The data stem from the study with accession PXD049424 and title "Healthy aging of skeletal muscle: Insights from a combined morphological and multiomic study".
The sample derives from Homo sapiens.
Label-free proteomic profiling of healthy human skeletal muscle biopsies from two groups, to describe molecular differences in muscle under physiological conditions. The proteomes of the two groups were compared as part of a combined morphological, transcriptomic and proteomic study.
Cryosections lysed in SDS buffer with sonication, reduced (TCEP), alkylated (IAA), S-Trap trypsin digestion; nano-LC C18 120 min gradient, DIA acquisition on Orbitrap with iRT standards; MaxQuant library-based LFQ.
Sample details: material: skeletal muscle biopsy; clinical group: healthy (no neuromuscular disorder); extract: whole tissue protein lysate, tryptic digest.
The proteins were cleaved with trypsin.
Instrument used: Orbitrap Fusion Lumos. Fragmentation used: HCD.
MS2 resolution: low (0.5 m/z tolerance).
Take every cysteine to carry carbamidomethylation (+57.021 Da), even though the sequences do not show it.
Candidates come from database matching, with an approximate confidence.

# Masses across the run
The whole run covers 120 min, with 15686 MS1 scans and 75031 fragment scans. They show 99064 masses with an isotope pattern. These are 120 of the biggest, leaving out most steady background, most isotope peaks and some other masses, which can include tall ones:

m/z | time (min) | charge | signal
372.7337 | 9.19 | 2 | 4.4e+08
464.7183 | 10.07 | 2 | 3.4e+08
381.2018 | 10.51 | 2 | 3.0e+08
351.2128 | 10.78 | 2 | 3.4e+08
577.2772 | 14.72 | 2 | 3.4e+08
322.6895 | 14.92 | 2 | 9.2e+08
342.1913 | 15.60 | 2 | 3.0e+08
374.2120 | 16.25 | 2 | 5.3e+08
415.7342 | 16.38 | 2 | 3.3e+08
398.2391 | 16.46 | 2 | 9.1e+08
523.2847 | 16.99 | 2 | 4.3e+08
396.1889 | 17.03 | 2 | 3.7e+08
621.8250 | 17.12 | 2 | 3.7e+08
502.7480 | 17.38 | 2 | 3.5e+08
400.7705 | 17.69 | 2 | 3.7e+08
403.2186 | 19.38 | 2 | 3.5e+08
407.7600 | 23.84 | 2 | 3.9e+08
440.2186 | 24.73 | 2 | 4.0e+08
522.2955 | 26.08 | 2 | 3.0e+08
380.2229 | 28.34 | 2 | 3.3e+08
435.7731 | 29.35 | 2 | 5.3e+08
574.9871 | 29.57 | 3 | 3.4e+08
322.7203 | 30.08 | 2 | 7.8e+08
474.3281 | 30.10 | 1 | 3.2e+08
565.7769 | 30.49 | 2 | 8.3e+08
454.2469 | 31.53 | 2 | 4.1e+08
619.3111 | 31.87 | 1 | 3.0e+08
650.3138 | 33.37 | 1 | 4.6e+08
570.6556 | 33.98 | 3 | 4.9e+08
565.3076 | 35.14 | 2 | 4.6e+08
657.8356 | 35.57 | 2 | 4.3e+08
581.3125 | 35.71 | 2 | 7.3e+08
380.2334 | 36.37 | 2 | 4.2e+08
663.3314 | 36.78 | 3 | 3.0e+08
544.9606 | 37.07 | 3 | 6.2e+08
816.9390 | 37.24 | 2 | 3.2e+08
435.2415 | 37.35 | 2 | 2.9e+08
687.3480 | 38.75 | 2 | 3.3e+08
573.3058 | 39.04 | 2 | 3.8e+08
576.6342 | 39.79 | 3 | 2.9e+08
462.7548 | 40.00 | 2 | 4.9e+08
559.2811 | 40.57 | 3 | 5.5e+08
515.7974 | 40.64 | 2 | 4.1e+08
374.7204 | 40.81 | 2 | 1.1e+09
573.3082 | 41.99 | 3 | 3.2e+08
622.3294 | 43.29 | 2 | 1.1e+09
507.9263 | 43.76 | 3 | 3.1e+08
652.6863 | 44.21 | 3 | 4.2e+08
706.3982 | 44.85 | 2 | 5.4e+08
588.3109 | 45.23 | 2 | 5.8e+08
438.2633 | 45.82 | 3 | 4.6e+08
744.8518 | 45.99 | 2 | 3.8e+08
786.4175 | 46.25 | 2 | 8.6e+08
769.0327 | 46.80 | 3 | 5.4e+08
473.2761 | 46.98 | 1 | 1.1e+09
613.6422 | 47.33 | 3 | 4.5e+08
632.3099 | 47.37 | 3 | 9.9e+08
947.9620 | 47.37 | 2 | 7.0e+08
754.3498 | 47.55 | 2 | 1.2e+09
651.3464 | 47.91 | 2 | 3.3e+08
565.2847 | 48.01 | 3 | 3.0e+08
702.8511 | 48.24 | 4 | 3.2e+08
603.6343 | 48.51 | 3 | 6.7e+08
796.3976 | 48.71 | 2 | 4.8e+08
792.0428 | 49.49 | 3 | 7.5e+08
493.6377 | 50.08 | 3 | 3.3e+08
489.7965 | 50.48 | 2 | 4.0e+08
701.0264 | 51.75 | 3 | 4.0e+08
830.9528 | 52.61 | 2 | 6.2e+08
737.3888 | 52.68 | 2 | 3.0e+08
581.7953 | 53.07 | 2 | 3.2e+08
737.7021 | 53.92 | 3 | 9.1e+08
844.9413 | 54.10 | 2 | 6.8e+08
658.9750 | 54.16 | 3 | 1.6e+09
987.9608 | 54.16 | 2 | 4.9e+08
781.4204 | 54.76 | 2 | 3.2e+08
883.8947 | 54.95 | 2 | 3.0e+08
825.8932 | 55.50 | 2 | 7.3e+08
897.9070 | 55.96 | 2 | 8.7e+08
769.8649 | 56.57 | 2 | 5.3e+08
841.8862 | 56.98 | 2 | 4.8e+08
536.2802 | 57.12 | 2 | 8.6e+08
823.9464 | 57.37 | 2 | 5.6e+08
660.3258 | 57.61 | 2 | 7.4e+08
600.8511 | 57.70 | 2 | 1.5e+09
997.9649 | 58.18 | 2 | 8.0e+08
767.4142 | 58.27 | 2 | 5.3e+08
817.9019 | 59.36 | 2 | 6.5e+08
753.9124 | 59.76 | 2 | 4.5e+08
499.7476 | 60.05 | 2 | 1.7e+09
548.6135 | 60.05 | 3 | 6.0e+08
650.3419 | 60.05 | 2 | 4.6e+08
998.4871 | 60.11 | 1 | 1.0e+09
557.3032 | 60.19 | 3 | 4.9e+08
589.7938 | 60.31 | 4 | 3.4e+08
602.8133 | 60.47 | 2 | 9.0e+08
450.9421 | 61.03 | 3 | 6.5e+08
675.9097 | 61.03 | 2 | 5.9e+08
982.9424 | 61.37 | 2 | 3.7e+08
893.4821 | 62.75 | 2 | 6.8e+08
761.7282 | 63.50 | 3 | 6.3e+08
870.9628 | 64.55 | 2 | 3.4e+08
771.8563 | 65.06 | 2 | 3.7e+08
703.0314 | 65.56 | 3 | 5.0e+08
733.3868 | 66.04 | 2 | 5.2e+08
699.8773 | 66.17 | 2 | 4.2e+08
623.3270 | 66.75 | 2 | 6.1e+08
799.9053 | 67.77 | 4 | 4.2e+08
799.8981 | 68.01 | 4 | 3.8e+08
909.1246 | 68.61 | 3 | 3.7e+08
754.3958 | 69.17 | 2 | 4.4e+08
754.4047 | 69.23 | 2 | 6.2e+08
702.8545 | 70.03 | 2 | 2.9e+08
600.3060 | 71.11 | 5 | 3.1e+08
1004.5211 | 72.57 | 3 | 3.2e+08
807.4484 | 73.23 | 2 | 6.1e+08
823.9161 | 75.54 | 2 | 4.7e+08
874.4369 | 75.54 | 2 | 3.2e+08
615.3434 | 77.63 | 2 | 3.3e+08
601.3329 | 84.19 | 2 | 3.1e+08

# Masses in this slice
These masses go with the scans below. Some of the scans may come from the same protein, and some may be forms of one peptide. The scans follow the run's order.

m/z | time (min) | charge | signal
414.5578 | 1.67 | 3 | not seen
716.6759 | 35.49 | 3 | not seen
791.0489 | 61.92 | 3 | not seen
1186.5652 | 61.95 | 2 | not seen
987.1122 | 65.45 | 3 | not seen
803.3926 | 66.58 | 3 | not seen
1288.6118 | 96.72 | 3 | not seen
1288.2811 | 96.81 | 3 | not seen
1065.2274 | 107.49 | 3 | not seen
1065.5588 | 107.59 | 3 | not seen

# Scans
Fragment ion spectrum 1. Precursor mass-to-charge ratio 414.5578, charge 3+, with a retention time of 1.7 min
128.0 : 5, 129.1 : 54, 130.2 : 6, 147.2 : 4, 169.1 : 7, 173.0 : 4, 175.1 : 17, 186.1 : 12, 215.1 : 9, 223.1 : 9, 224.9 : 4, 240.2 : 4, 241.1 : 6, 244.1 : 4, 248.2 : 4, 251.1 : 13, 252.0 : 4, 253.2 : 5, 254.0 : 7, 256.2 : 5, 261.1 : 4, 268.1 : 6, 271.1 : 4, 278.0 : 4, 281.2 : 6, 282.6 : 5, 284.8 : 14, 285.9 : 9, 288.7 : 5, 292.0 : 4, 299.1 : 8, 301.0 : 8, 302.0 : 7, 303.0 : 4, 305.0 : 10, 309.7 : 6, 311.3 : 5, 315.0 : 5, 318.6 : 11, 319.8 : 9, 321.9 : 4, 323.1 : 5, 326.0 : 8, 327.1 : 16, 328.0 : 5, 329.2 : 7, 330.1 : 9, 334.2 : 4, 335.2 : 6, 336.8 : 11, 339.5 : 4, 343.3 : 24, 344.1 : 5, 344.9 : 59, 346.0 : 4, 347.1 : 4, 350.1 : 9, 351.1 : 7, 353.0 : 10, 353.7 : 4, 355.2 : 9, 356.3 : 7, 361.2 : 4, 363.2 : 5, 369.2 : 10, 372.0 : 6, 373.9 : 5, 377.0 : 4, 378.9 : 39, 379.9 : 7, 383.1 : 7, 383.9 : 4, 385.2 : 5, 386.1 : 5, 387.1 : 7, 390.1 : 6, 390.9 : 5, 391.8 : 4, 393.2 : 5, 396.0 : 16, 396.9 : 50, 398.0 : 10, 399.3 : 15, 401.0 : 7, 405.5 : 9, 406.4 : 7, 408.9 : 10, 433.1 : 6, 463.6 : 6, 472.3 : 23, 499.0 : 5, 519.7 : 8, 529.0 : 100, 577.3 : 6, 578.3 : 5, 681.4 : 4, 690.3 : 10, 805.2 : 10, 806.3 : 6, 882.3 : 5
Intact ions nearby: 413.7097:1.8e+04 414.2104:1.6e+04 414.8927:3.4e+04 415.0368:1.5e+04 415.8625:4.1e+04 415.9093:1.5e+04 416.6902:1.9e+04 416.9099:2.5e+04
Match: QRAREGAHTSK selected as M+1
Estimated confidence: 30%
Alternative assignments: GQRWR(cit)LGDPR - 15%; GQRWRLGDPR selected as M+1 - 10%; GQR(cit)WRLGDPR - 5%; anything else - 40%
Peak annotations for the first candidate: y1-H2O = 129.1; y1 = 147.2; y6(2+) = 301.0; y3 = 335.2; b9(3+) = 336.8; b6(2+) = 350.1; y4 = 472.3

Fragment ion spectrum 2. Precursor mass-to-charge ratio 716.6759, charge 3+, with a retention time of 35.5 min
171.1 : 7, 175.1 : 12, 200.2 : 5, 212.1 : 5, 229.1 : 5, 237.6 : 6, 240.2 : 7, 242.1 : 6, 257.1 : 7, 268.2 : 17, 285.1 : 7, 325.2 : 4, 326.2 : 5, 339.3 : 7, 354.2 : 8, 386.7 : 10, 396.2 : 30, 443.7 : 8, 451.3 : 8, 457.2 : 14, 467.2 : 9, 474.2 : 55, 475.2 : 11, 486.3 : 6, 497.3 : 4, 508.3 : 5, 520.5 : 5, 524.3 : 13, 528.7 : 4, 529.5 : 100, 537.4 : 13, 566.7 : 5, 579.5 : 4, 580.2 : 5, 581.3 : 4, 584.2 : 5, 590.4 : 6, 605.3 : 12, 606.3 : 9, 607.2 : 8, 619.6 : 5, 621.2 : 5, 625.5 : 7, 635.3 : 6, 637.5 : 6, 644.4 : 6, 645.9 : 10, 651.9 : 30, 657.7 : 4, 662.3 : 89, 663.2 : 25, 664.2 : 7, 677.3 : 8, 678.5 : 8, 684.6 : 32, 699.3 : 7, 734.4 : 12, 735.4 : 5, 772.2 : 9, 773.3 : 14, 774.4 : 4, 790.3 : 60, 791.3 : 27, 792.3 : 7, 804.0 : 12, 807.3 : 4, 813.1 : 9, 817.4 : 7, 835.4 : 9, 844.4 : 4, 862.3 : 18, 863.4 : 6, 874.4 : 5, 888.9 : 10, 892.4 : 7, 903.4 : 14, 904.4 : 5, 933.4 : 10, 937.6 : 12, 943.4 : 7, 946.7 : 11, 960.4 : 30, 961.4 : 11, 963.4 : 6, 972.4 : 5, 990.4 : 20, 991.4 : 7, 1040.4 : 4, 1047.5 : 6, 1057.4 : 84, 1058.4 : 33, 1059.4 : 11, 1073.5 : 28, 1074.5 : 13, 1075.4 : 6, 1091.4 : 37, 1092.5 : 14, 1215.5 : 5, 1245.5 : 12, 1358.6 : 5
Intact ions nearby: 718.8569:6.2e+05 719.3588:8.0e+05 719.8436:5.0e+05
Match: unassigned

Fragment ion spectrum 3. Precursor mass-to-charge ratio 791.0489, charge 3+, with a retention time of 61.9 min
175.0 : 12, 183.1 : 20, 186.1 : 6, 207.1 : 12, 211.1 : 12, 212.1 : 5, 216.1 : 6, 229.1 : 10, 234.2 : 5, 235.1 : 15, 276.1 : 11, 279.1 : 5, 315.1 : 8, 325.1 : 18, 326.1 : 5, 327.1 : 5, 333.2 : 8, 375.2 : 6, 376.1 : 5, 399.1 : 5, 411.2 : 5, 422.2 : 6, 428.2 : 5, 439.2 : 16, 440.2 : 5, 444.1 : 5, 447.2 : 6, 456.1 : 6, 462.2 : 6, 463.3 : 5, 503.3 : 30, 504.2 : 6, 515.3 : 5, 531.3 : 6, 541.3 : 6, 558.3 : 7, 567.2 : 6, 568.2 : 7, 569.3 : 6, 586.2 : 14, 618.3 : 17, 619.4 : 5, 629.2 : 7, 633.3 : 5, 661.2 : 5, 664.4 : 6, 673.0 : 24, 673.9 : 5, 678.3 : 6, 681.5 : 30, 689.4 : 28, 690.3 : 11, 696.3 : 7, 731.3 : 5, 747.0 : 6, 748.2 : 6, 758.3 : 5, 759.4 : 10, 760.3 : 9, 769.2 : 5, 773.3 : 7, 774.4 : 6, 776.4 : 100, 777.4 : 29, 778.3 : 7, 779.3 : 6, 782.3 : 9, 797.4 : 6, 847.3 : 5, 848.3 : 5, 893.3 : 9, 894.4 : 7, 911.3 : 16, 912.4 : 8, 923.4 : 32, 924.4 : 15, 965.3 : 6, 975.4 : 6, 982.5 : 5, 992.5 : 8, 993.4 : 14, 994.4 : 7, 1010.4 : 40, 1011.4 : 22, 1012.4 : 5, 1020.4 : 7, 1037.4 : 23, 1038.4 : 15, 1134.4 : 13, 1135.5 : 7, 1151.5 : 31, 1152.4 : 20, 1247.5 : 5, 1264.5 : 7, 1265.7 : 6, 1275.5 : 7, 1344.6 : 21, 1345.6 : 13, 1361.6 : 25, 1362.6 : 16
Match: YAFGQETNVPLNNFSADQVTR
Estimated confidence: 99%
Alternative assignments: none
Peak annotations: y1 = 175.0; a2 = 207.1; b2 = 235.1; y2 = 276.1; y3 = 375.2; b4 = 439.2; b4 13C = 440.2; y8(2+) = 462.2; y4 = 503.3; y4 13C = 504.2; b5 = 567.2; y5 = 618.3; y5 13C = 619.4; b6-H2O = 678.3; y12(2+) = 681.5; y6 = 689.4; y6 13C = 690.3; b6 = 696.3; y7-NH3 = 759.4; y7 = 776.4; y7 13C = 777.4; b7 = 797.4; b8-H2O = 893.3; b8 = 911.3; b8 13C = 912.4; y8 = 923.4; y8 13C = 924.4; b9-H2O = 992.5; b9-NH3 = 993.4; b9-NH3 13C = 994.4; b9 = 1010.4; b9 13C = 1011.4; y9-NH3 = 1020.4; y9 = 1037.4; y9 13C = 1038.4; y10 = 1151.5; y10 13C = 1152.4; y11-NH3 = 1247.5; y11 = 1264.5; y11 13C = 1265.7; y12-NH3 = 1344.6; y12-NH3 13C = 1345.6; y12 = 1361.6; y12 13C = 1362.6

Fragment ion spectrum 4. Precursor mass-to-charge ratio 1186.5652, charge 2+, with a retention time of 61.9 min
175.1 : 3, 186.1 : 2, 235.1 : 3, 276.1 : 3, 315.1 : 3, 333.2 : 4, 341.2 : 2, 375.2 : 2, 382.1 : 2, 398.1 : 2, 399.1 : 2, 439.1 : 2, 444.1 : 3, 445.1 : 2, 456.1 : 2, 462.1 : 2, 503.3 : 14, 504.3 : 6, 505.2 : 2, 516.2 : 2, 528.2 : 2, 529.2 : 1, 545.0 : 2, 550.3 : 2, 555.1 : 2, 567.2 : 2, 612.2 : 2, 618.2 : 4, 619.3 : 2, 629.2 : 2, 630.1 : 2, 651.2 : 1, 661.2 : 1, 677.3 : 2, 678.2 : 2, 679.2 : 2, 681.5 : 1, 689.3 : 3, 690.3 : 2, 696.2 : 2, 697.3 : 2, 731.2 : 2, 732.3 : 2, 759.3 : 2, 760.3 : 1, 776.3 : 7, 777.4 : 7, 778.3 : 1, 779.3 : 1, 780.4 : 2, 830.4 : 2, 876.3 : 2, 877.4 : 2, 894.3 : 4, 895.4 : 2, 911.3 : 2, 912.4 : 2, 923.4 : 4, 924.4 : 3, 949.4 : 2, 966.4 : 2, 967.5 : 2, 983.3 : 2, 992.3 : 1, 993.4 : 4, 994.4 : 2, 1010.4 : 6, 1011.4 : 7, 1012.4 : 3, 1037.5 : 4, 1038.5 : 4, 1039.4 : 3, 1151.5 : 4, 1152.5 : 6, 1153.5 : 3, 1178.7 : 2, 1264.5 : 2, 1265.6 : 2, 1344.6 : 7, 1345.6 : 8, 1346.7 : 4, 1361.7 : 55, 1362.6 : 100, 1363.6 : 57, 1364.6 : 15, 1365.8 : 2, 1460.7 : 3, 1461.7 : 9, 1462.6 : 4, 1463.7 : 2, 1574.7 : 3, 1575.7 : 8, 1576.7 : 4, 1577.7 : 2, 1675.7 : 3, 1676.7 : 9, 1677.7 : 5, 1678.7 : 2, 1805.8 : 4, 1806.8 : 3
Against scan 3, the neutral mass is about 0.99 Da heavier. The peaks in common include scan 3's b2, b5, b8, b9, y1, y2 and y3.
Match: YAFGQETNVPLNNFSADQ(deam)VTR
Estimated confidence: 70%
Alternative assignments: YAFGQETNVPLNN(deam)FSADQVTR - 10%; YAFGQETNVPLN(deam)NFSADQVTR - 10%
Peak annotations for the first candidate: y1 = 175.1; b2 = 235.1; y2 = 276.1; y3 = 375.2; b5 = 567.2; b6-NH3 = 679.2; y6 = 690.3; y7-H2O = 759.3; y7 = 777.4; y7 13C = 778.3; b8-NH3 = 894.3; b8-NH3 13C = 895.4; b8 = 911.3; y8 = 924.4; b9-NH3 = 993.4; b9-NH3 13C = 994.4; b9 = 1010.4; y9 = 1038.5; y9 13C = 1039.4; y10 = 1152.5; y10 13C = 1153.5; y12-H2O = 1344.6; y12-NH3 = 1345.6; y12-NH3 13C = 1346.7; y12 = 1362.6; y12 13C = 1363.6; y13 = 1461.7; y13 13C = 1462.6; y14 = 1575.7; y14 13C = 1576.7; y15 = 1676.7; y15 13C = 1677.7; y16 = 1805.8; y16 13C = 1806.8

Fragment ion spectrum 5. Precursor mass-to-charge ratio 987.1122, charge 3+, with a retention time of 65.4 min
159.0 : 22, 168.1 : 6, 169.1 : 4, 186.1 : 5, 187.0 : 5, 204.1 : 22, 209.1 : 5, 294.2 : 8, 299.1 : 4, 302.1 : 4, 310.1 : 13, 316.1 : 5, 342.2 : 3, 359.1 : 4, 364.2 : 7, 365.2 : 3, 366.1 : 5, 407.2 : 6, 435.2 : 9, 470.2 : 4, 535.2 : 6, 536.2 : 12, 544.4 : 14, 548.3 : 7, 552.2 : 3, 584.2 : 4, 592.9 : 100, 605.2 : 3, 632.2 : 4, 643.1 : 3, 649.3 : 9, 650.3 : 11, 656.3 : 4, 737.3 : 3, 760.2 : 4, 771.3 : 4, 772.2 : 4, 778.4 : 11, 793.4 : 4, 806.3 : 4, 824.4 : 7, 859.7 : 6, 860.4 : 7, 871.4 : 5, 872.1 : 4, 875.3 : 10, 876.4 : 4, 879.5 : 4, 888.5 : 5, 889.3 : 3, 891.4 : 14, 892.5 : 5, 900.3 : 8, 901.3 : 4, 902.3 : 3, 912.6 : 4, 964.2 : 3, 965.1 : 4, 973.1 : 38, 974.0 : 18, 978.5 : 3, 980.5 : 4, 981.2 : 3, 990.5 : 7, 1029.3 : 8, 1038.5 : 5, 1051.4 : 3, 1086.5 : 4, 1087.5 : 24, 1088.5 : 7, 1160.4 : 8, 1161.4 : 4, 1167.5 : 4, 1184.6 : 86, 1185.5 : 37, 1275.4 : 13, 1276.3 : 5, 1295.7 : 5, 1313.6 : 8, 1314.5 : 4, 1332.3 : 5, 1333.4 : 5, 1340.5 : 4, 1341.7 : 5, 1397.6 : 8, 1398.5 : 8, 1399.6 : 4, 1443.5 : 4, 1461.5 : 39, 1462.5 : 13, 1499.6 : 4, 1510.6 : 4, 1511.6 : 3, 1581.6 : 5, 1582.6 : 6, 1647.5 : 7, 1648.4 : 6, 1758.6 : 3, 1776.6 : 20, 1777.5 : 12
Match: not identified

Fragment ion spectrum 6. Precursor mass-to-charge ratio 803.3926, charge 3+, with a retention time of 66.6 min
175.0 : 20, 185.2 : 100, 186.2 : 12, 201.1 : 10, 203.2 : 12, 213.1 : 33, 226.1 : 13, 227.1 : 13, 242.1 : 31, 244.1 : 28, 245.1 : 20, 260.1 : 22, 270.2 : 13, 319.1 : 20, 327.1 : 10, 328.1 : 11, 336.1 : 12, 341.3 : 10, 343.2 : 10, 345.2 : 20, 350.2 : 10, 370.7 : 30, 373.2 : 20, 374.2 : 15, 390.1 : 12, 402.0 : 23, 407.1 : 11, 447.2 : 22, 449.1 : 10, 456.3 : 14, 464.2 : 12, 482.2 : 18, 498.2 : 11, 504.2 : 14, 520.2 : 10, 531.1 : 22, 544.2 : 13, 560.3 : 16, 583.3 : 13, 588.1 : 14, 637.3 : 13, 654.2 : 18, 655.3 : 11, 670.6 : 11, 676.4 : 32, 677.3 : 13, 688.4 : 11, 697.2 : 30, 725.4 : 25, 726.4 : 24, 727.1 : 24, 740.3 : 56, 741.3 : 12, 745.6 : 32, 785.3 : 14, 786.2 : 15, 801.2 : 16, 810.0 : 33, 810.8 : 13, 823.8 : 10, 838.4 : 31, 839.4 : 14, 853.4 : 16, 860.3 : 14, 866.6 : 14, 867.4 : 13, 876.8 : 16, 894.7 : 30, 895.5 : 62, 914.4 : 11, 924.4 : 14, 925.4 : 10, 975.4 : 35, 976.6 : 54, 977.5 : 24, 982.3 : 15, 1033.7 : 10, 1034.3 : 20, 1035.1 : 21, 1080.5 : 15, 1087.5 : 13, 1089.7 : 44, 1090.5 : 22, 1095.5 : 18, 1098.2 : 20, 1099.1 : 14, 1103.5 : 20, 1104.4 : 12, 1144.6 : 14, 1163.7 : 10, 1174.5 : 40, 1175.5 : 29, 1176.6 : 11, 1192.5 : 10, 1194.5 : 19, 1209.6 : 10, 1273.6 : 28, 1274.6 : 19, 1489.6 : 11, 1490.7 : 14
Match: LVQDYGLESEVAQHLAATYGDK selected as M+1
Estimated confidence: 40%
Alternative assignments: LVQDYGLESEVAQ(deam)HLAATYGDK - 30%; anything else - 30%
Peak annotations for the first candidate: a2 = 185.2; b2 = 213.1; y4(2+) = 242.1; y2-H2O = 244.1; y3 = 319.1; b3 = 341.3; b4 = 456.3; y4-H2O = 464.2; y4 = 482.2; y5 = 583.3; y11(2+) = 588.1; y6 = 654.2; b6 = 676.4; b6 13C = 677.3; y7 = 725.4; y14(2+) = 745.6; b14(2+) = 785.3; y15(2+) = 810.0; y8 = 838.4; y8 13C = 839.4; y16(2+) = 866.6; y17(2+) = 894.7; y9 = 975.4; y18(2+) = 976.6; y20(2+) = 1098.2; y10 = 1103.5; y10 13C = 1104.4; y11 = 1174.5; y11 13C = 1175.5; y12 = 1273.6; y12 13C = 1274.6; y14 = 1489.6

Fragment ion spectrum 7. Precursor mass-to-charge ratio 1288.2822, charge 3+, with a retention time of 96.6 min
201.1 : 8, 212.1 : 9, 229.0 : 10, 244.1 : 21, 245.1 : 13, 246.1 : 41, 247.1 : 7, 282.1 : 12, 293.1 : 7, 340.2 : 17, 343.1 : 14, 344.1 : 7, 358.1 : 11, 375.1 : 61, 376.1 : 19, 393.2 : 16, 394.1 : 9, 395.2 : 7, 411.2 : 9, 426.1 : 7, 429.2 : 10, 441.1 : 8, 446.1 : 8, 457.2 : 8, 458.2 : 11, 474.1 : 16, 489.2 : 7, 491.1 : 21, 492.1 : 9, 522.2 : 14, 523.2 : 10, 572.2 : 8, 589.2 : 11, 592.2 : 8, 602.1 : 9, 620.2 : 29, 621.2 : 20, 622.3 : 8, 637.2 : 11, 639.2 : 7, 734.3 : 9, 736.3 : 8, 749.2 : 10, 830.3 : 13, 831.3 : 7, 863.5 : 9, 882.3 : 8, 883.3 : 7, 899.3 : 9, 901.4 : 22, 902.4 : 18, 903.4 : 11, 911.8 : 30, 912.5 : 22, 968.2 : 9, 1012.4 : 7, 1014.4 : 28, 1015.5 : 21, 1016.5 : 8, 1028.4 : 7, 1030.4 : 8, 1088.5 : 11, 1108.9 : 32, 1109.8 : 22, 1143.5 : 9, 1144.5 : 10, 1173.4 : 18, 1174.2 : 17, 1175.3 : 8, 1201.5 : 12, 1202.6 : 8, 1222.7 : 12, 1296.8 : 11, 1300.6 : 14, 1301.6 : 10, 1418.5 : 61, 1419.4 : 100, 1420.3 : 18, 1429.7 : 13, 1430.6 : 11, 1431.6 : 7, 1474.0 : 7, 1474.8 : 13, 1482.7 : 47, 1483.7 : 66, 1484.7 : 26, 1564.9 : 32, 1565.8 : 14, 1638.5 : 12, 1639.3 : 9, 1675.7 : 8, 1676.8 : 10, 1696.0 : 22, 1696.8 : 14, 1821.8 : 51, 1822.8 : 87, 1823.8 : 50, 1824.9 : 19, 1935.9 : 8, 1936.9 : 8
Match: MNEVDFYEPFMDEPIAIPNKPYTEEELVEFVK
Estimated confidence: 99%
Alternative assignments: none
Peak annotations: y2-NH3 or b2-NH3 = 229.0; y2 or b2 = 246.1; b3-NH3 = 358.1; b3 = 375.1; b3 13C = 376.1; y3 = 393.2; a4 = 446.1; b4-NH3 = 457.2; b4 = 474.1; y4 = 522.2; b5-NH3 = 572.2; b5 = 589.2; y6 = 734.3; b6 = 736.3; y7 = 863.5; b7-NH3 = 882.3; b7 = 899.3; y15(2+) = 911.8; y16(2+) = 968.2; b17-H2O(2+) = 1012.4; b8 = 1028.4; y19(2+) = 1108.9; y20(2+) = 1173.4; y10 = 1222.7; y24(2+) = 1418.5; y12 or y25(2+) = 1482.7; y15 = 1821.8

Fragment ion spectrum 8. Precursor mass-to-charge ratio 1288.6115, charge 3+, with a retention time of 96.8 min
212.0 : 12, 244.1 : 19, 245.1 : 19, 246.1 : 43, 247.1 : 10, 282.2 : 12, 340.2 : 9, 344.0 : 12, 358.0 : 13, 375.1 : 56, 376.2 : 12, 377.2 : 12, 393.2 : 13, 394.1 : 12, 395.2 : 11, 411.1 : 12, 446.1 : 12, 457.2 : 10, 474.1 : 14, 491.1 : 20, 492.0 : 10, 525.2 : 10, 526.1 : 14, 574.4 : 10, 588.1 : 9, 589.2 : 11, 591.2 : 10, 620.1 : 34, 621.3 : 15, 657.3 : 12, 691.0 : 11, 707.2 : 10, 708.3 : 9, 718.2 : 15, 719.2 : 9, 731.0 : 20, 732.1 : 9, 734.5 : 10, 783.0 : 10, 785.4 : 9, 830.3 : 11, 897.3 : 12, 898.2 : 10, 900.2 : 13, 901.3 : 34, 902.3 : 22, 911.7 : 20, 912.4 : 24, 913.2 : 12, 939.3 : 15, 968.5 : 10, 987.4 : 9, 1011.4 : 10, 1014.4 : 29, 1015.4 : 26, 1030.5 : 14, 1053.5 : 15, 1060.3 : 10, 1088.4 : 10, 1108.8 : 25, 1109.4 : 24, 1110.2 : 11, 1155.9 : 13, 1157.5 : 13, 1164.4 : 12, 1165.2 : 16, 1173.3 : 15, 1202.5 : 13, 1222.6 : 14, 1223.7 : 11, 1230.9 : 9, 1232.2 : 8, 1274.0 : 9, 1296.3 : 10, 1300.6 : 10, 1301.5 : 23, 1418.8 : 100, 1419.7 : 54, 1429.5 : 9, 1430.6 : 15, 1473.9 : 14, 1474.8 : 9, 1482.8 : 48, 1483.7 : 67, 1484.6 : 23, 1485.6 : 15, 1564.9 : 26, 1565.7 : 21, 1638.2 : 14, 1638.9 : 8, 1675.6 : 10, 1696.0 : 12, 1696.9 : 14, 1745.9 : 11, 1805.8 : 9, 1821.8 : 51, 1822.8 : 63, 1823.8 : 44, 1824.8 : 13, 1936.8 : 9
Against scan 7, the neutral mass is about 0.99 Da heavier. The peaks in common include scan 7's b3, b4, b5, y3, y6, y10, y16(2+) and y24(2+).
Match: MNEVDFYEPFMDEPIAIPN(deam)KPYTEEELVEFVK
Estimated confidence: 70%
Alternative assignments: anything else - 30%
Peak annotations: y2 or b2 = 246.1; b3-NH3 = 358.0; b3 = 375.1; b3 13C = 376.2; y3 = 393.2; b4-NH3 = 457.2; b4 = 474.1; b5 = 589.2; b6-H2O = 718.2; y6 = 734.5; y20(3+) = 783.0; y16(2+) = 968.5; b8-NH3 = 1011.4; y19(2+) = 1109.4; y10 = 1222.6; y10 13C = 1223.7; y24(2+) = 1418.8; y12 = 1482.8; y25(2+) = 1483.7; y26(2+) = 1564.9; y27(2+) = 1638.2; y28(2+) = 1696.0; y15-NH3 = 1805.8; y15 = 1822.8; y15 13C = 1823.8

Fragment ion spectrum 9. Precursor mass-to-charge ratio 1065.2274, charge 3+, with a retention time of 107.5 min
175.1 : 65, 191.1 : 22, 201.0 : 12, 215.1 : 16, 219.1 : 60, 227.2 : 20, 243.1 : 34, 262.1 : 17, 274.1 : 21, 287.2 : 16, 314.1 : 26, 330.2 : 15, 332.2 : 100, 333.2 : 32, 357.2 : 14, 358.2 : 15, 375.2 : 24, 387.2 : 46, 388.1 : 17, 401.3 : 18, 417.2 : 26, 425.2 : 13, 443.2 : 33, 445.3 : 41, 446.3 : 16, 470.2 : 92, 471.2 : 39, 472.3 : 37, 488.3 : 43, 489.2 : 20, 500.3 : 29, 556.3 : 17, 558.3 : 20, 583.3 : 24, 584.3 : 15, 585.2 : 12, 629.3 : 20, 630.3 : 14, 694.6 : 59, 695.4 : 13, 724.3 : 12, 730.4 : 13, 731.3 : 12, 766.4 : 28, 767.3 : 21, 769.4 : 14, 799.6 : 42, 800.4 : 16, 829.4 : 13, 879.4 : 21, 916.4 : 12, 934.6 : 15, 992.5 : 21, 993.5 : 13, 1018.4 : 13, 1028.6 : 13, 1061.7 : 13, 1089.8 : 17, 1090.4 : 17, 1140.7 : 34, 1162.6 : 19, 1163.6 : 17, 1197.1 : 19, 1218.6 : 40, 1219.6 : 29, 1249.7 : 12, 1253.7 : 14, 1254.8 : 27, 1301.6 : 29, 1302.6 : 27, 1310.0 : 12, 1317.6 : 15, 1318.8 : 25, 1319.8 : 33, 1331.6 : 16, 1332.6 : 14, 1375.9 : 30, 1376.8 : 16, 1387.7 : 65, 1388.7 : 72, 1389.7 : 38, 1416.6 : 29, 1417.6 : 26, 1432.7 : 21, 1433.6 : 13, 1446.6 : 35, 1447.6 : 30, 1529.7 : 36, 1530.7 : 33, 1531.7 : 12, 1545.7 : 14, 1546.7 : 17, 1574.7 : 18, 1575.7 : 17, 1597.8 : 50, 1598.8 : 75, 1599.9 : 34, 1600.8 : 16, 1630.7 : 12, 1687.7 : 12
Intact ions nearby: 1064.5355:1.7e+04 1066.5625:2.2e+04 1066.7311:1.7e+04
Match: AFLLIEDLTGSCFEPLPQGLLLHELPDR
Estimated confidence: 99%
Alternative assignments: none
Peak annotations: y1 = 175.1; a2 = 191.1; b2-H2O = 201.0; b2 = 219.1; b3-H2O = 314.1; b3 = 332.2; y3 = 387.2; y3 13C = 388.1; a4 = 417.2; b4 = 445.3; b4 13C = 446.3; y4 = 500.3; b5 = 558.3; y5 = 629.3; y12(2+) = 694.6; y6 = 766.4; y14(2+) = 799.6; y7 = 879.4; y8 = 992.5; y8 13C = 993.5; y19(2+) = 1089.8; y10 = 1162.6; y10 13C = 1163.6; y21(2+) = 1197.1; y23(2+) = 1318.8; y12 = 1387.7; y14 = 1597.8

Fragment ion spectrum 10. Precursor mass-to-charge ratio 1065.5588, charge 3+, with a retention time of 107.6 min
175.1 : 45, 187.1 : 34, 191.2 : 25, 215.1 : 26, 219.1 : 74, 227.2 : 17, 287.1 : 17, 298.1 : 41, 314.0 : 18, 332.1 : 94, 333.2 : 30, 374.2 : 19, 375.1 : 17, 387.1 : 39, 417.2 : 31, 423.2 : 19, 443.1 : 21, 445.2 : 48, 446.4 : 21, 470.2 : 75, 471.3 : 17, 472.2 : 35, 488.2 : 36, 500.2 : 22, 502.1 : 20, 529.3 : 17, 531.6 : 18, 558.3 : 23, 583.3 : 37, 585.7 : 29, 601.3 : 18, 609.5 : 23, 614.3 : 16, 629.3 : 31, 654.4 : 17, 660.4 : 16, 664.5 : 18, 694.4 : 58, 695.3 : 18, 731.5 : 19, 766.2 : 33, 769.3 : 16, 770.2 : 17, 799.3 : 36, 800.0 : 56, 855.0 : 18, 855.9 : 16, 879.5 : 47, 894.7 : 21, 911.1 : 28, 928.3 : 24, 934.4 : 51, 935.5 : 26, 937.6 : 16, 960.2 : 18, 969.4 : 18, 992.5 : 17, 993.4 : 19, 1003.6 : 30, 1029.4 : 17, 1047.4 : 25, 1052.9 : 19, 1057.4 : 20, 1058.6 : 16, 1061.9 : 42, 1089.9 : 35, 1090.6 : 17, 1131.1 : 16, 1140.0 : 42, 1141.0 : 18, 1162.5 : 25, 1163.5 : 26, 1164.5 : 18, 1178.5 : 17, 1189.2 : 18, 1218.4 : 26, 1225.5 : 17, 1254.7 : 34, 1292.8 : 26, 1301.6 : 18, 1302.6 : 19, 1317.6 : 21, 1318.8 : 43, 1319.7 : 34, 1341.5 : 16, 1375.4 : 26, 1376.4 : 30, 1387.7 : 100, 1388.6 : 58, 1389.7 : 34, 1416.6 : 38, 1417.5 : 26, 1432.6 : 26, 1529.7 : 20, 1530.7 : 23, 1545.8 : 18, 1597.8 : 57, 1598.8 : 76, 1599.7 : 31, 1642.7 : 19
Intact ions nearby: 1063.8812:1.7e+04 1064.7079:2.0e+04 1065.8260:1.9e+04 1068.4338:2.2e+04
Match: AFLLIEDLTGSCFEPLPQGLLLHELPDR selected as M+1
Estimated confidence: 90%
Alternative assignments: none
Peak annotations: y1 = 175.1; b2 = 219.1; b3 = 332.1; y3 = 387.1; b4 = 445.2; y4 = 500.2; b5 = 558.3; y5 = 629.3; y12(2+) = 694.4; y6 = 766.2; y14(2+) or b14(2+) = 799.3; y15-H2O(2+) = 855.0; y7 = 879.5; y16(2+) = 937.6; y8 = 992.5; y19(2+) = 1089.9; y20-H2O(2+) = 1131.1; y20(2+) = 1140.0; y10 = 1162.5; b12-H2O = 1302.6; y23(2+) = 1318.8; y24(2+) = 1375.4; y12 = 1387.7; y12 13C = 1388.6; y14 = 1597.8

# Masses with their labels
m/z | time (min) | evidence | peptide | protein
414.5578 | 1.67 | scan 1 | QRAREGAHTSK selected as M+1 (only a guess) | -
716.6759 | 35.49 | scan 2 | not assigned | -
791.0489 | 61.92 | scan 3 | YAFGQETNVPLNNFSADQVTR | NDUFA2
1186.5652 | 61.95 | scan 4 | YAFGQETNVPLNNFSADQ(deam)VTR (site uncertain) | NDUFA2
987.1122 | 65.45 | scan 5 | not assigned | -
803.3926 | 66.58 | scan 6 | LVQDYGLESEVAQHLAATYGDK selected as M+1 (only a guess) | GPD2, if the peptide is right
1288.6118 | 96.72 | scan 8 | MNEVDFYEPFMDEPIAIPN(deam)KPYTEEELVEFVK (uncertain) | CASQ2, if the peptide is right
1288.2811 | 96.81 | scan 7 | MNEVDFYEPFMDEPIAIPNKPYTEEELVEFVK | CASQ2
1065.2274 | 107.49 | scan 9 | AFLLIEDLTGSCFEPLPQGLLLHELPDR | FITM1
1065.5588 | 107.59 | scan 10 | AFLLIEDLTGSCFEPLPQGLLLHELPDR selected as M+1 | FITM1